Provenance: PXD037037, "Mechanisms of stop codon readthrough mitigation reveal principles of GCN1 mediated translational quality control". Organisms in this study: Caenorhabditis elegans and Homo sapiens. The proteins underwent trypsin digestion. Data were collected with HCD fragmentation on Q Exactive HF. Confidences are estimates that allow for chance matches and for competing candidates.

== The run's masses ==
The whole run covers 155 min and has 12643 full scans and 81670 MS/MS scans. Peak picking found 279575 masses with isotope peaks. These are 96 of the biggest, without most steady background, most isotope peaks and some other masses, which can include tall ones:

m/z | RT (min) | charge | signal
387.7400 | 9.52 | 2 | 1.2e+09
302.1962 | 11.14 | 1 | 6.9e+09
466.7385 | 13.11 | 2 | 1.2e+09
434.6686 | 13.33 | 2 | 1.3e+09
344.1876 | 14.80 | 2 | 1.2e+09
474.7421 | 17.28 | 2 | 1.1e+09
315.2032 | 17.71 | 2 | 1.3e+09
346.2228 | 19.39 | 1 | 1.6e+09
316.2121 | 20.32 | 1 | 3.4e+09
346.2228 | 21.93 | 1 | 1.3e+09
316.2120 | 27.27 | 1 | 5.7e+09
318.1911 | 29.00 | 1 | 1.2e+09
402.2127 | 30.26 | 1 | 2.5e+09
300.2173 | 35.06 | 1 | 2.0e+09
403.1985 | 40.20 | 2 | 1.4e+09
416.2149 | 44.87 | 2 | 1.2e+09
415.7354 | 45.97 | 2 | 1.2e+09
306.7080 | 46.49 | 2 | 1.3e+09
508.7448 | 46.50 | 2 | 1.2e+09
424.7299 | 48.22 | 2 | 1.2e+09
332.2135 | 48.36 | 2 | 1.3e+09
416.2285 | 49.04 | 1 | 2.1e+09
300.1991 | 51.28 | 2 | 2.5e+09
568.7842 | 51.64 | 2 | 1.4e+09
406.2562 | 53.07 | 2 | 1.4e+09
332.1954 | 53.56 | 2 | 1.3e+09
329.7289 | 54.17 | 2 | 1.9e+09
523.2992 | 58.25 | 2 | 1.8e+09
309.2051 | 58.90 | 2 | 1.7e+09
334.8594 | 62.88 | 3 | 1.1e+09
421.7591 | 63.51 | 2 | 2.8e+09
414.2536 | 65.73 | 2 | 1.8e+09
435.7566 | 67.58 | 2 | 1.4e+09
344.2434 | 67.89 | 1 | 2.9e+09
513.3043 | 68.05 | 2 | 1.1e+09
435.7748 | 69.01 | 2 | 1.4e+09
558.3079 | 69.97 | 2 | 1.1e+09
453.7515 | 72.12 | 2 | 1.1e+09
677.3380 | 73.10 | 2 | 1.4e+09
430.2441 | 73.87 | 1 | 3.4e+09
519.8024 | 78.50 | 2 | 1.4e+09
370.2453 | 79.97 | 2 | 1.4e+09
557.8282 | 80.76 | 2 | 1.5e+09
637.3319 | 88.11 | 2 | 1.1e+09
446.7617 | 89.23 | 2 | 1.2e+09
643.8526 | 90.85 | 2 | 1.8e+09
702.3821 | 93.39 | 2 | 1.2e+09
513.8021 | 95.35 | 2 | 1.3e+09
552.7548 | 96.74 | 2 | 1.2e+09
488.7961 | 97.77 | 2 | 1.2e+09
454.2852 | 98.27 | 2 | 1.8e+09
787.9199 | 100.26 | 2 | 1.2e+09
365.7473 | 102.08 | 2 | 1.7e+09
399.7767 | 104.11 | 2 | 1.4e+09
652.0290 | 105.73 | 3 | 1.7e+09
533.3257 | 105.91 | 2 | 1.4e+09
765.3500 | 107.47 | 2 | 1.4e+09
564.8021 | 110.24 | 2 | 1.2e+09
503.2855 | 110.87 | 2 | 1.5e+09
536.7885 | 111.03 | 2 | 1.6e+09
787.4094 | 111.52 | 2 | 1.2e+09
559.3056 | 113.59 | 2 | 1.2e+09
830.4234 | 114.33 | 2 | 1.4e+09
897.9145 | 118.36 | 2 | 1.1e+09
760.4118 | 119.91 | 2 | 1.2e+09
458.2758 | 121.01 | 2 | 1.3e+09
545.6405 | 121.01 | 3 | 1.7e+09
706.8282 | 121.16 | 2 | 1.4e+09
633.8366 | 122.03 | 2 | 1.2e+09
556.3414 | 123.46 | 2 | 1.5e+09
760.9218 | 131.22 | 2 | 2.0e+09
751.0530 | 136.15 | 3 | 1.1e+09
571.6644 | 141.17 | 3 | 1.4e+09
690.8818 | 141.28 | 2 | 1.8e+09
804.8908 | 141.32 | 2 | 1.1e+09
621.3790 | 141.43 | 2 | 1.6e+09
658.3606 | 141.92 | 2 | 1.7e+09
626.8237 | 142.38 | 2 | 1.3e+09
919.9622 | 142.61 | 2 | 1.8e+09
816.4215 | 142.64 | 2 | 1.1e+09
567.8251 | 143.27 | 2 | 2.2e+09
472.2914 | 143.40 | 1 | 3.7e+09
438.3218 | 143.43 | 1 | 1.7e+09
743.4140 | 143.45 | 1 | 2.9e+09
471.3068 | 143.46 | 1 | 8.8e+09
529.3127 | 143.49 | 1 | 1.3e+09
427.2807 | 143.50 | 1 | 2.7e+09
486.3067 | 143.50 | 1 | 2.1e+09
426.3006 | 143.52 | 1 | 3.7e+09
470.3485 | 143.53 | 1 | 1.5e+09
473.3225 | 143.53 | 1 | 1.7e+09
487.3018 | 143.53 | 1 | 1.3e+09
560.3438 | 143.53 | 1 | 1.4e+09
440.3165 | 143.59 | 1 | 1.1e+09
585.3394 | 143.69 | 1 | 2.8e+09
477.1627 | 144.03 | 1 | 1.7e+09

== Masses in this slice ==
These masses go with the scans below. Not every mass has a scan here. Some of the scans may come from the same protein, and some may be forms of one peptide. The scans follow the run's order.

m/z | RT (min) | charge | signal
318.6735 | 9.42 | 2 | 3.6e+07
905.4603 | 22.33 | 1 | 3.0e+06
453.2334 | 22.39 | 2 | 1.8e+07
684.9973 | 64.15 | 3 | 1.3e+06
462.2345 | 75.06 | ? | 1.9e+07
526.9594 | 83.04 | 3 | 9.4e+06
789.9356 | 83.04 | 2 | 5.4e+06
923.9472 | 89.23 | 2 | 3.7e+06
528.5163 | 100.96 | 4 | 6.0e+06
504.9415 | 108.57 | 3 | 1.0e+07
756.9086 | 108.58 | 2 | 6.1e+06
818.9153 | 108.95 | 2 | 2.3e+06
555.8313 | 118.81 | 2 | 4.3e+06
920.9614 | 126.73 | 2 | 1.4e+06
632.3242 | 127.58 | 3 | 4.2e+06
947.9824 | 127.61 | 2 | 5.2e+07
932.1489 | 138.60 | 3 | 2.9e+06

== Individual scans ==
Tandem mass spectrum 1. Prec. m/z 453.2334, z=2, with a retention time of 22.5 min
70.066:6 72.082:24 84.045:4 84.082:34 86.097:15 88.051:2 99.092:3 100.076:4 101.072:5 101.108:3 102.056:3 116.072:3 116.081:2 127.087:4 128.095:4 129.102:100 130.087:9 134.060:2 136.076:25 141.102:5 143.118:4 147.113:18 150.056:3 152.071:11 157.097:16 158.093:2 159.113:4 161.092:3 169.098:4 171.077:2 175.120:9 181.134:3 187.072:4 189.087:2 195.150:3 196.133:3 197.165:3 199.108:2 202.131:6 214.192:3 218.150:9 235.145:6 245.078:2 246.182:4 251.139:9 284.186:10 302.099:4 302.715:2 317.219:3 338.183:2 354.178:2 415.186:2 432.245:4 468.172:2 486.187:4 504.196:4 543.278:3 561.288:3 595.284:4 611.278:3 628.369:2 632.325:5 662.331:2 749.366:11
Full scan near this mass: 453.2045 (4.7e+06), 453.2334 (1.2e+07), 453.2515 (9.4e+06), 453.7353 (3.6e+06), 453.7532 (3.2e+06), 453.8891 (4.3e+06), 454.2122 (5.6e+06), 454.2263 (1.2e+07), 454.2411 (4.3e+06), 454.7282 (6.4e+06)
Best candidate: GVSTEDAVK - confident
Protein: Translocation protein SEC62 (sec-62, Q18093)
Matched peaks: 72.082 [immonium V], 84.045 [immonium E-H2O], 84.082 [immonium K-NH3], 101.108 [immonium K], 102.056 [immonium E], 129.102 [a2], 130.087 [y1-NH3], 147.113 [y1], 157.097 [b2], 161.092 [int. ST-CO], 171.077 [int. ST-H2O], 187.072 [int. DA], 189.087 [int. ST], 245.078 [int. ED], 246.182 [y2], 317.219 [y3], 432.245 [y4], 543.278 [y5-H2O], 561.288 [y5], 662.331 [y6], 749.366 [y7]

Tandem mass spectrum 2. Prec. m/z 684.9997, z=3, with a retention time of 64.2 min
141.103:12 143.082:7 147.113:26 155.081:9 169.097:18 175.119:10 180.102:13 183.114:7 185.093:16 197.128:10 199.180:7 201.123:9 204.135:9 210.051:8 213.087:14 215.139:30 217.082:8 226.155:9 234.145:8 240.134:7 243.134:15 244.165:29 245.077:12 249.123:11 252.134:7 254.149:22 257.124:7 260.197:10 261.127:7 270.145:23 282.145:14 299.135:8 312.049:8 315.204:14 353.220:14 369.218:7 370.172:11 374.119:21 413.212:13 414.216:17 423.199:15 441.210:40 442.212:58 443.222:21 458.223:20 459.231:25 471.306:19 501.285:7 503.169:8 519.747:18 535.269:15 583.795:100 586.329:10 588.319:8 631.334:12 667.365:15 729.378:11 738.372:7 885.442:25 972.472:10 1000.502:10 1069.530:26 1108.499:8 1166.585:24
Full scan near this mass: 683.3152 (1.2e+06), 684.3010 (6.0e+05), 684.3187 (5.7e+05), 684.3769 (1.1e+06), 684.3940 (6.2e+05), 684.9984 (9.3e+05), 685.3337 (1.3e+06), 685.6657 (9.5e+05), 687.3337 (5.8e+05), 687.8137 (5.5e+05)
Best candidate: IEDEEISAPPSPSDDAPRK - probable
Protein: Translocation protein SEC62 (sec-62, Q18093)
Matched peaks: 147.113 [y1], 215.139 [a2], 243.134 [b2], 282.145 [int. PPS], 374.119 [int. EDE], 443.222 [y8^2], 471.306 [y4], 535.269 [y10^2], 583.795 [y11^2], 586.329 [y5], 885.442 [y8], 972.472 [y9], 1069.530 [y10], 1166.585 [y11]

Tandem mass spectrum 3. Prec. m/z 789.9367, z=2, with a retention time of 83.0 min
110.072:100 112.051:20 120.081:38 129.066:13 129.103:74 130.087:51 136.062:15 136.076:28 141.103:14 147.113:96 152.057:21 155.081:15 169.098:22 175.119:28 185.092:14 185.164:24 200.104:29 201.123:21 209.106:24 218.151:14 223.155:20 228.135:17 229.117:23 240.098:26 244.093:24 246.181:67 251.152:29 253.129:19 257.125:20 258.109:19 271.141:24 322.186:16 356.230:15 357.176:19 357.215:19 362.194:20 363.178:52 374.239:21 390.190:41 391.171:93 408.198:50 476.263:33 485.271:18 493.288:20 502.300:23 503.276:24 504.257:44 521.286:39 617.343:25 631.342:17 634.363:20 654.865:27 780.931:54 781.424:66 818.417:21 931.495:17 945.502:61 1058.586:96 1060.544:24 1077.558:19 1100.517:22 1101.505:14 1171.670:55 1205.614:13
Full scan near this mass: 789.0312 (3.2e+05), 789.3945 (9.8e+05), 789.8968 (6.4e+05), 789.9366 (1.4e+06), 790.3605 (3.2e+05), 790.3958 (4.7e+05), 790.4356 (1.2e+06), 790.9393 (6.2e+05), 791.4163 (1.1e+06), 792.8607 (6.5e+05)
Best candidate: QAAHIISNLEQQVK - confident
Protein: Nucleolar protein 16 (nol-16, Q94402)
Matched peaks: 110.072 [immonium H], 129.103 [y1-H2O], 130.087 [y1-NH3], 147.113 [y1], 200.104 [b2], 201.123 [int. IS], 209.106 [int. AH], 223.155 [int. HI-CO], 228.135 [int. NL], 240.098 [int. EQ-H2O], 246.181 [y2], 251.152 [int. HI], 253.129 [b3-H2O], 257.125 [int. QQ], 258.109 [int. EQ], 271.141 [b3], 322.186 [int. AHI], 356.230 [y3-H2O], 357.176 [int. NLE], 357.215 [y3-NH3], 374.239 [y3], 390.190 [b4-H2O], 391.171 [b4-NH3], 408.198 [b4], 485.271 [y4-NH3], 493.288 [a5], 502.300 [y4], 503.276 [b5-H2O], 504.257 [b5-NH3], 521.286 [b5], 617.343 [b6-NH3], 631.342 [y5], 634.363 [b6], 654.865 [y11^2], 780.931 [p-H2O^2], 781.424 [p-NH3^2], 818.417 [b8-NH3], 931.495 [b9-NH3], 945.502 [y8], 1058.586 [y9], 1060.544 [b10-NH3], 1077.558 [b10], 1171.670 [y10], 1205.614 [b11]

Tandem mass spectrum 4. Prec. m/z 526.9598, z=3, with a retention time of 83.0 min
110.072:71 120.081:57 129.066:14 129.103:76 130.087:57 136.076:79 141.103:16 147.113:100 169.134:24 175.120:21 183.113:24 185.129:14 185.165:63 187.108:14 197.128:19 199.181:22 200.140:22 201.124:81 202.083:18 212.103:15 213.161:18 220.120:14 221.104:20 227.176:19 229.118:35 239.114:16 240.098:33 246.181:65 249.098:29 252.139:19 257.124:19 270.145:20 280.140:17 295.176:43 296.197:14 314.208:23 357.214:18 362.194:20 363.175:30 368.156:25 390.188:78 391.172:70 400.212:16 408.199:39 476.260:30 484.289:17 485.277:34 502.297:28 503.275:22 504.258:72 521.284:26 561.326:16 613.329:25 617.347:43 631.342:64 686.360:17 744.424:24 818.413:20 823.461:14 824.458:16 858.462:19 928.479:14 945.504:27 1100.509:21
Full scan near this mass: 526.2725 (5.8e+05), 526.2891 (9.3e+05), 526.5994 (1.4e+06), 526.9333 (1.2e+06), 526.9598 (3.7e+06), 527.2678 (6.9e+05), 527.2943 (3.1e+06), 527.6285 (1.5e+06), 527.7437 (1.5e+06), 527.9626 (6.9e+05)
Same neutral mass as scan 3, in a different charge state and at about the same time. Recurring here: scan 3's b4, b5, y1, y2, y4, y5 and y8.
Best candidate: QAAHIISNLEQQVK - confident
Protein: Nucleolar protein 16 (nol-16, Q94402)
Matched peaks: 110.072 [immonium H], 129.103 [y1-H2O], 130.087 [y1-NH3], 147.113 [y1], 183.113 [int. IS-H2O], 199.181 [int. II-CO], 201.124 [int. IS], 202.083 [int. SN], 227.176 [int. II], 246.181 [y2], 252.139 [b5-H2O^2], 257.124 [int. QQ], 280.140 [int. AAH], 296.197 [int. IIS-H2O], 314.208 [int. IIS], 357.214 [y3-NH3], 390.188 [b4-H2O], 391.172 [b4-NH3], 408.199 [b4], 484.289 [y4-H2O], 485.277 [y4-NH3], 502.297 [y4], 503.275 [b5-H2O], 504.258 [b5-NH3], 521.284 [b5], 613.329 [y5-H2O], 617.347 [b6-NH3], 631.342 [y5], 744.424 [y6], 818.413 [b8-NH3], 858.462 [y7], 928.479 [y8-NH3], 945.504 [y8]

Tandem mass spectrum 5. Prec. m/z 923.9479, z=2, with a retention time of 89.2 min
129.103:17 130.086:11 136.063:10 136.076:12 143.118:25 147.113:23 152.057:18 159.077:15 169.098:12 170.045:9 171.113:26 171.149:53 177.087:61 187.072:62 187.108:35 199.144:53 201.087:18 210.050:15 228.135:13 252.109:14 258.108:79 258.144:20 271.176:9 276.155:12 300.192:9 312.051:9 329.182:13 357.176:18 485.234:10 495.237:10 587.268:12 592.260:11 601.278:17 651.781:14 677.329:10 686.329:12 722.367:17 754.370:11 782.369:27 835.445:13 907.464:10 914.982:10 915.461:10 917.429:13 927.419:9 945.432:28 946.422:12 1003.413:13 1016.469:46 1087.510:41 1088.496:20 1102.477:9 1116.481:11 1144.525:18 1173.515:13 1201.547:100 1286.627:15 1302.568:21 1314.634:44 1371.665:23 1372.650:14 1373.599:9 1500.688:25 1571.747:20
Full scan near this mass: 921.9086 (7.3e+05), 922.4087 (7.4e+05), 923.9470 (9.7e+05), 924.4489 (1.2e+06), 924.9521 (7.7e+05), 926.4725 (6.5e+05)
Best candidate: VVTTEDHYAAGGIGEAVSA - confident
Protein: transketolase (tkt-1, O17759)
Matched peaks: 136.076 [immonium Y], 143.118 [int. GI-CO], 159.077 [y2-H2O], 169.098 [int. VS-H2O], 171.113 [int. GI], 171.149 [a2], 177.087 [y2], 187.072 [int. GE], 187.108 [int. VS], 199.144 [b2], 201.087 [int. EA], 228.135 [int. GGI], 258.108 [int. GEA], 258.144 [y3-H2O], 276.155 [y3], 300.192 [b3], 329.182 [y4-H2O], 357.176 [int. GIGE], 601.278 [b12^2], 677.329 [b14-H2O^2], 686.329 [b14^2], 754.370 [a7], 782.369 [b7], 927.419 [b8-H2O], 945.432 [b8], 1016.469 [b9], 1087.510 [b10], 1144.525 [b11], 1201.547 [b12], 1314.634 [b13], 1371.665 [b14], 1500.688 [b15], 1571.747 [b16]

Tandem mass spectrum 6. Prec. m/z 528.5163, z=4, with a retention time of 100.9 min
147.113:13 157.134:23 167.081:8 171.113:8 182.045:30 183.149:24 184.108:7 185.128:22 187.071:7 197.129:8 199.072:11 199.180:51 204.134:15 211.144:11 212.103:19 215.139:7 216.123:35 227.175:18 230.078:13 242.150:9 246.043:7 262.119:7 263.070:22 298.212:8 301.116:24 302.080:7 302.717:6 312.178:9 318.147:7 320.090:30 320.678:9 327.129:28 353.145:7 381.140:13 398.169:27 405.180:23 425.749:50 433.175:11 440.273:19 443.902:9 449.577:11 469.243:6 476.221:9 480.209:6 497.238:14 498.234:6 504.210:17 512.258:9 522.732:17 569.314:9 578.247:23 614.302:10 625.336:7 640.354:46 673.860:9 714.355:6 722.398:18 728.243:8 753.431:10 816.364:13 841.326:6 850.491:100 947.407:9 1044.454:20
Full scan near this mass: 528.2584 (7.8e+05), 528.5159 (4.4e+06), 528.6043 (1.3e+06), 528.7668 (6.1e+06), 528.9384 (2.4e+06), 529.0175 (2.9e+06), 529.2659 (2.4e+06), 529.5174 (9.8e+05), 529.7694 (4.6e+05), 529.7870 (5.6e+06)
Best candidate: DM[Oxidation]GIAFNPNDAVPIAEHRK - confident
Protein: Nucleolar protein 16 (nol-16, Q94402)
Matched peaks: 147.113 [y1], 199.072 [b2-CH4SO], 242.150 [int. GIA], 263.070 [b2], 301.116 [int. NDA], 302.080 [b3-H2O], 318.147 [int. M[Oxidation]GI], 320.090 [b3], 320.678 [y5^2], 327.129 [int. PND], 398.169 [int. PNDA], 405.180 [a4], 425.749 [y7^2], 433.175 [b4], 440.273 [y3], 449.577 [y12^3], 497.238 [int. PNDAV], 504.210 [b5], 569.314 [y4], 625.336 [y11^2], 640.354 [y5], 673.860 [y12^2], 753.431 [y6], 850.491 [y7]

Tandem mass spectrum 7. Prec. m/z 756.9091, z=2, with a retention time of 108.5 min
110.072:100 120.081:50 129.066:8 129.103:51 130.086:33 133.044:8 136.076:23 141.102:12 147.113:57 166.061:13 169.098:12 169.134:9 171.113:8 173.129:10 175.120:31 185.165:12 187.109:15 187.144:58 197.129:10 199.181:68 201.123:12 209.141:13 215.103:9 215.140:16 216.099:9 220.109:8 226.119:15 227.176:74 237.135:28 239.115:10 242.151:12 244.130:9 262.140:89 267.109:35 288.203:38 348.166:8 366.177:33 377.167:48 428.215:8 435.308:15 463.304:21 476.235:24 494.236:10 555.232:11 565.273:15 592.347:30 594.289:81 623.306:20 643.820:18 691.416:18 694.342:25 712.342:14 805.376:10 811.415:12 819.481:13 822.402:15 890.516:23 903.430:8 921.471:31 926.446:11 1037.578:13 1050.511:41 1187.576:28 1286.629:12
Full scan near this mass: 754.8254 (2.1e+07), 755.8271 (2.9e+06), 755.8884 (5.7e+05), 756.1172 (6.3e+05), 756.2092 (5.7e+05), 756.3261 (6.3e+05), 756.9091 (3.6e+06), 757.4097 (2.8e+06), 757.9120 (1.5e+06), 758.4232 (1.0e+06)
Best candidate: LLVHEVQAFVDDK - confident
Protein: Translocation protein SEC62 (sec-62, Q18093)
Matched peaks: 110.072 [immonium H], 120.081 [immonium F], 129.103 [y1-H2O], 130.086 [y1-NH3], 147.113 [y1], 187.109 [int. VD-CO], 199.181 [a2], 209.141 [int. VH-CO], 215.103 [int. VD], 227.176 [b2], 237.135 [int. VH], 239.115 [int. HE-CO], 244.130 [y2-H2O], 262.140 [y2], 267.109 [int. HE], 348.166 [int. VHE-H2O], 366.177 [int. VHE], 377.167 [y3], 428.215 [int. EVQA], 435.308 [a4], 463.304 [b4], 476.235 [y4], 494.236 [int. HEVQ], 592.347 [b5], 594.289 [y10^2], 623.306 [y5], 643.820 [y11^2], 691.416 [b6], 694.342 [y6], 805.376 [y7-NH3], 819.481 [b7], 822.402 [y7], 890.516 [b8], 921.471 [y8], 1037.578 [b9], 1050.511 [y9], 1187.576 [y10], 1286.629 [y11]

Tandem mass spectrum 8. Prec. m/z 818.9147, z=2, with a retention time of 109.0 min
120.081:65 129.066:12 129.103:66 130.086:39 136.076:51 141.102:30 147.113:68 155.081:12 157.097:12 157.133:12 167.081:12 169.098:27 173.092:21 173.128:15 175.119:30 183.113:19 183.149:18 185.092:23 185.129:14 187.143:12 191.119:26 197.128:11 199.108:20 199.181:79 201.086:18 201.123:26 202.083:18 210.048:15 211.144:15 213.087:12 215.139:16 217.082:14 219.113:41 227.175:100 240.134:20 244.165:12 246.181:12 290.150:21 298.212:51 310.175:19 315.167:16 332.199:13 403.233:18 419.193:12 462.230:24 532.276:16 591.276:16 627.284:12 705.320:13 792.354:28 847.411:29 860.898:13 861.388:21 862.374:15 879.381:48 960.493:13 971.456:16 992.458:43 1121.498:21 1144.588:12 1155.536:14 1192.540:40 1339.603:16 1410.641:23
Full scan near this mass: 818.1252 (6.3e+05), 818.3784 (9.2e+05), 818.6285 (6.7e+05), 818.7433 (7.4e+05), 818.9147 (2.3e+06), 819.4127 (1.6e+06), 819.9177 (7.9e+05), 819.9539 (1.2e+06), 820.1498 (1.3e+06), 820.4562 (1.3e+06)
Best candidate: ILAFAELSSNENNSK - confident
Protein: Chaperone ric-8 (ric-8, Q9GSX9)
Matched peaks: 120.081 [immonium F], 129.103 [y1-H2O], 130.086 [y1-NH3], 147.113 [y1], 157.133 [int. LA-CO], 173.092 [int. AE-CO], 173.128 [int. LS-CO], 183.113 [int. LS-H2O], 185.129 [int. LA], 191.119 [int. AF-CO], 199.181 [a2], 201.086 [int. AE], 201.123 [int. LS], 202.083 [int. SN], 219.113 [int. AF], 227.175 [b2], 290.150 [int. AFA], 298.212 [b3], 332.199 [int. LAF], 403.233 [int. LAFA], 419.193 [int. AFAE], 462.230 [y4], 591.276 [y5], 705.320 [y6], 792.354 [y7], 879.381 [y8], 992.458 [y9], 1121.498 [y10], 1192.540 [y11], 1339.603 [y12], 1410.641 [y13]

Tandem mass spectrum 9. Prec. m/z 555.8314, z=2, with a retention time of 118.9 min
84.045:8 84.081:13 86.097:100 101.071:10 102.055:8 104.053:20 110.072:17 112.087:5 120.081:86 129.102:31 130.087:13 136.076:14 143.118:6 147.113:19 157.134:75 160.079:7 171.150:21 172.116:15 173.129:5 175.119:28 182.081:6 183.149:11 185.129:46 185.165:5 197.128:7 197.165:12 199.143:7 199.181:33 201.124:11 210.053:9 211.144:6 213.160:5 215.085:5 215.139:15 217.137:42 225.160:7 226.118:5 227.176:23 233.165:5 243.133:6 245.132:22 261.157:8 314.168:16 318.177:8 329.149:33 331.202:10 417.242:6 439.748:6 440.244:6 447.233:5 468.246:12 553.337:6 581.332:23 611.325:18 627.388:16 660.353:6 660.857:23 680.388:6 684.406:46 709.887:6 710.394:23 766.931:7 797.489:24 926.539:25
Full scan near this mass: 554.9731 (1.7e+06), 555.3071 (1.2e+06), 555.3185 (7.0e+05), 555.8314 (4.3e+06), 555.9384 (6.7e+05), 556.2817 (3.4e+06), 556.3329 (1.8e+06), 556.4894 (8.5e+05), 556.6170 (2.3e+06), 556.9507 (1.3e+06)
Best candidate: AIEIGPILER - confident
Protein: Tudor domain-containing protein (ekl-1, Q19731)
Matched peaks: 84.045 [immonium E-H2O], 86.097 [immonium L/I], 102.055 [immonium E], 112.087 [immonium R-NH3], 157.134 [a2], 175.119 [y1], 185.129 [b2], 314.168 [b3], 417.242 [y3], 553.337 [a6], 581.332 [b6], 627.388 [y5], 684.406 [y6], 797.489 [y7], 926.539 [y8]

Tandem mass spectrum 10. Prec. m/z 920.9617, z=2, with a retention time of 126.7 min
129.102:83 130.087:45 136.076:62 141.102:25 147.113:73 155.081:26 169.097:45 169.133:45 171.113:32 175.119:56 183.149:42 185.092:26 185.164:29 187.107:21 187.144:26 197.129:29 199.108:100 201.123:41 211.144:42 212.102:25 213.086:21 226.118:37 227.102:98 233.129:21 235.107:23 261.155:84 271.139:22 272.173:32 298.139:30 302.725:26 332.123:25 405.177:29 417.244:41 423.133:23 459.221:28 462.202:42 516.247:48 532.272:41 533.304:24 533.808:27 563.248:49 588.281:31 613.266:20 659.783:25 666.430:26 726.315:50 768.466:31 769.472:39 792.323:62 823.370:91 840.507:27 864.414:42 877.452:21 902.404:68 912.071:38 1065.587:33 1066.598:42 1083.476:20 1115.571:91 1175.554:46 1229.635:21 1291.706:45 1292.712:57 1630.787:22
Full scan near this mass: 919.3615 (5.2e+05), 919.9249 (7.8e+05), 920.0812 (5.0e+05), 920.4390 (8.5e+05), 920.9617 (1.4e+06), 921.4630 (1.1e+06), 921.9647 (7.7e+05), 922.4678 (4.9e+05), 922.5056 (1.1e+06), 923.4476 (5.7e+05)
Best candidate: LPTGNENPEMLLDGVNK - confident
Protein: Tudor domain-containing protein (ekl-1, Q19731)
Matched peaks: 129.102 [y1-H2O], 130.087 [y1-NH3], 147.113 [y1], 183.149 [a2], 211.144 [b2], 261.155 [y2], 271.139 [int. GVN], 417.244 [y4], 532.272 [y5], 864.414 [y16^2], 1083.476 [b10], 1115.571 [y10], 1229.635 [y11], 1630.787 [y15]

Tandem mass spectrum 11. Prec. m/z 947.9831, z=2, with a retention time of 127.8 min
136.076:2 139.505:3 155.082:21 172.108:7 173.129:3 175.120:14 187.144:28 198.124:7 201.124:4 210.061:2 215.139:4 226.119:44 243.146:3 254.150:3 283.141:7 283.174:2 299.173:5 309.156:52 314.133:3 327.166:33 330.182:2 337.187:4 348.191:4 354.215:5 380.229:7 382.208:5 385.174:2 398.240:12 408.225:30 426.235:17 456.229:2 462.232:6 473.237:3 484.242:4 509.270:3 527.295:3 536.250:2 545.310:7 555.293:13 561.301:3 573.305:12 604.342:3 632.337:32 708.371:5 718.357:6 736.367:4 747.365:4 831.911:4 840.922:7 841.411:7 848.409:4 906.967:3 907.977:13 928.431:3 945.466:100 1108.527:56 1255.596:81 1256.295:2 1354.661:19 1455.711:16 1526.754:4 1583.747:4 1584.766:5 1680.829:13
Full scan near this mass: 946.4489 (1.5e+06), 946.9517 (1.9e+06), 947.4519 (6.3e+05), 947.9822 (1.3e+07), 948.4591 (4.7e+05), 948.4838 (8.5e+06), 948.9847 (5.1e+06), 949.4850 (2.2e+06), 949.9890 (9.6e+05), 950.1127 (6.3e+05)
Best candidate: TIPGATVFYPTDAVSAER - confident
Protein: transketolase (tkt-1, O17759)
Matched peaks: 136.076 [immonium Y], 155.082 [int. PG], 173.129 [int. TV-CO], 175.120 [y1], 187.144 [a2], 201.124 [int. TV], 215.139 [b2], 226.119 [int. PGA], 314.133 [int. PTD], 327.166 [int. PGAT], 330.182 [int. TVF-H2O], 348.191 [int. TVF], 385.174 [int. PTDA], 426.235 [int. PGATV], 462.232 [y4], 473.237 [y9^2], 484.242 [int. PTDAV], 561.301 [y5], 573.305 [int. PGATVF], 632.337 [y6], 747.365 [y7], 831.911 [y16-H2O^2], 840.922 [y16^2], 848.409 [y8], 928.431 [y9-NH3], 945.466 [y9], 1108.527 [y10], 1255.596 [y11], 1354.661 [y12], 1455.711 [y13], 1526.754 [y14], 1680.829 [y16]

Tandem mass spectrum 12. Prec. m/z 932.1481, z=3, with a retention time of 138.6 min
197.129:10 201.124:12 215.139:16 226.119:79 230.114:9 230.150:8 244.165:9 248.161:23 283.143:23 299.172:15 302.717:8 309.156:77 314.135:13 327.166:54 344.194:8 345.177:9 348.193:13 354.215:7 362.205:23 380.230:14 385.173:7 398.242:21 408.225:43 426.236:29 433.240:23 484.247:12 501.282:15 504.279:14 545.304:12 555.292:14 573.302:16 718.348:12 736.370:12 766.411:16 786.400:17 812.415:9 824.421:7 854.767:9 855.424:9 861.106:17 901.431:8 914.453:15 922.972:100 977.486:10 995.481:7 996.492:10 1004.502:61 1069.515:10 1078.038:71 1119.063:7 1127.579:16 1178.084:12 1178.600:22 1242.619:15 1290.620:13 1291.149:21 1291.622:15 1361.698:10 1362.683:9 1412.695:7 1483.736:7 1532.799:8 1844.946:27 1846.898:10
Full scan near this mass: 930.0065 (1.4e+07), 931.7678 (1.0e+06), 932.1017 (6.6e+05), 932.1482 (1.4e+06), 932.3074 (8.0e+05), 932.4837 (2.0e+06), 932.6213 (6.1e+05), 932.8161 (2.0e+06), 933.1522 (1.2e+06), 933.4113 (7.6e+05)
Against scan 11, this peptide measures about 899.47 Da heavier. Shared peaks include that scan's b2. Moved by the same mass, divided by the ion's charge: that scan's y4 to 1361.698 (y13 here), y9 to 1844.946 (y18 here), y9^2 to 922.972 (y18^2 here).
Best candidate: TIPGATVFYPTDAVSAERATELAANTK - probable
Protein: transketolase (tkt-1, O17759)
Matched peaks: 197.129 [b2-H2O], 215.139 [b2], 226.119 [int. PGA], 230.114 [int. GAT], 230.150 [y2-H2O], 248.161 [y2], 314.135 [int. PTD], 327.166 [int. PGAT], 344.194 [y3-H2O], 345.177 [y3-NH3], 348.193 [int. TVF], 362.205 [y3], 385.173 [int. PTDA], 426.236 [int. PGATV], 433.240 [y4], 504.279 [y5], 573.302 [int. PGATVF], 766.411 [y15^2], 914.453 [y18-NH3^2], 922.972 [y18^2], 1004.502 [y19^2], 1069.515 [y20-NH3^2], 1078.038 [y20^2], 1119.063 [y21-NH3^2], 1127.579 [y21^2], 1178.084 [y22^2], 1361.698 [y13], 1844.946 [y18]

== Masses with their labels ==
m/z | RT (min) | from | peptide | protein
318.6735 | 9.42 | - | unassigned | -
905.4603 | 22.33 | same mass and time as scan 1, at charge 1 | GVSTEDAVK | sec-62
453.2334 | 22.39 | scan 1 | GVSTEDAVK | sec-62
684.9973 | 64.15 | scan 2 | IEDEEISAPPSPSDDAPRK | sec-62
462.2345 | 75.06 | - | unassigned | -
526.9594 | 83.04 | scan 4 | QAAHIISNLEQQVK | nol-16
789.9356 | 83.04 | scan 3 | QAAHIISNLEQQVK | nol-16
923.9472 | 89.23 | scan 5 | VVTTEDHYAAGGIGEAVSA | tkt-1
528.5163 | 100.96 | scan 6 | DM[Oxidation]GIAFNPNDAVPIAEHRK | nol-16
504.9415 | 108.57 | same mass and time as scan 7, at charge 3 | LLVHEVQAFVDDK | sec-62
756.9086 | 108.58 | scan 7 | LLVHEVQAFVDDK | sec-62
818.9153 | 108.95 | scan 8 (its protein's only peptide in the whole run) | ILAFAELSSNENNSK | ric-8 (rests on one peptide)
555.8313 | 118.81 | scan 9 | AIEIGPILER | ekl-1
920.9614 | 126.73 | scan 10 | LPTGNENPEMLLDGVNK | ekl-1
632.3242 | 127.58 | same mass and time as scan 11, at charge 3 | TIPGATVFYPTDAVSAER | tkt-1
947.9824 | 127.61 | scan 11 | TIPGATVFYPTDAVSAER | tkt-1
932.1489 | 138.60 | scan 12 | TIPGATVFYPTDAVSAERATELAANTK | tkt-1

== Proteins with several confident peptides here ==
- Scans 1, 2 and 7: 3 peptides of Translocation protein SEC62 (sec-62, Q18093). These scans cover residues 8-16, 162-174 and 340-358 of its 364 residues.
- Scans 3, 4 and 6: 2 peptides of Nucleolar protein 16 (nol-16, Q94402). These scans cover residues 56-74 and 105-118 of its 189 residues.
- Scans 5, 11 and 12: 3 peptides of transketolase (tkt-1, O17759). These scans cover residues 437-463 and 554-572 of its 618 residues.
- Scans 9 and 10: 2 peptides of Tudor domain-containing protein (ekl-1, Q19731). These scans cover residues 23-39 and 234-243 of its 606 residues.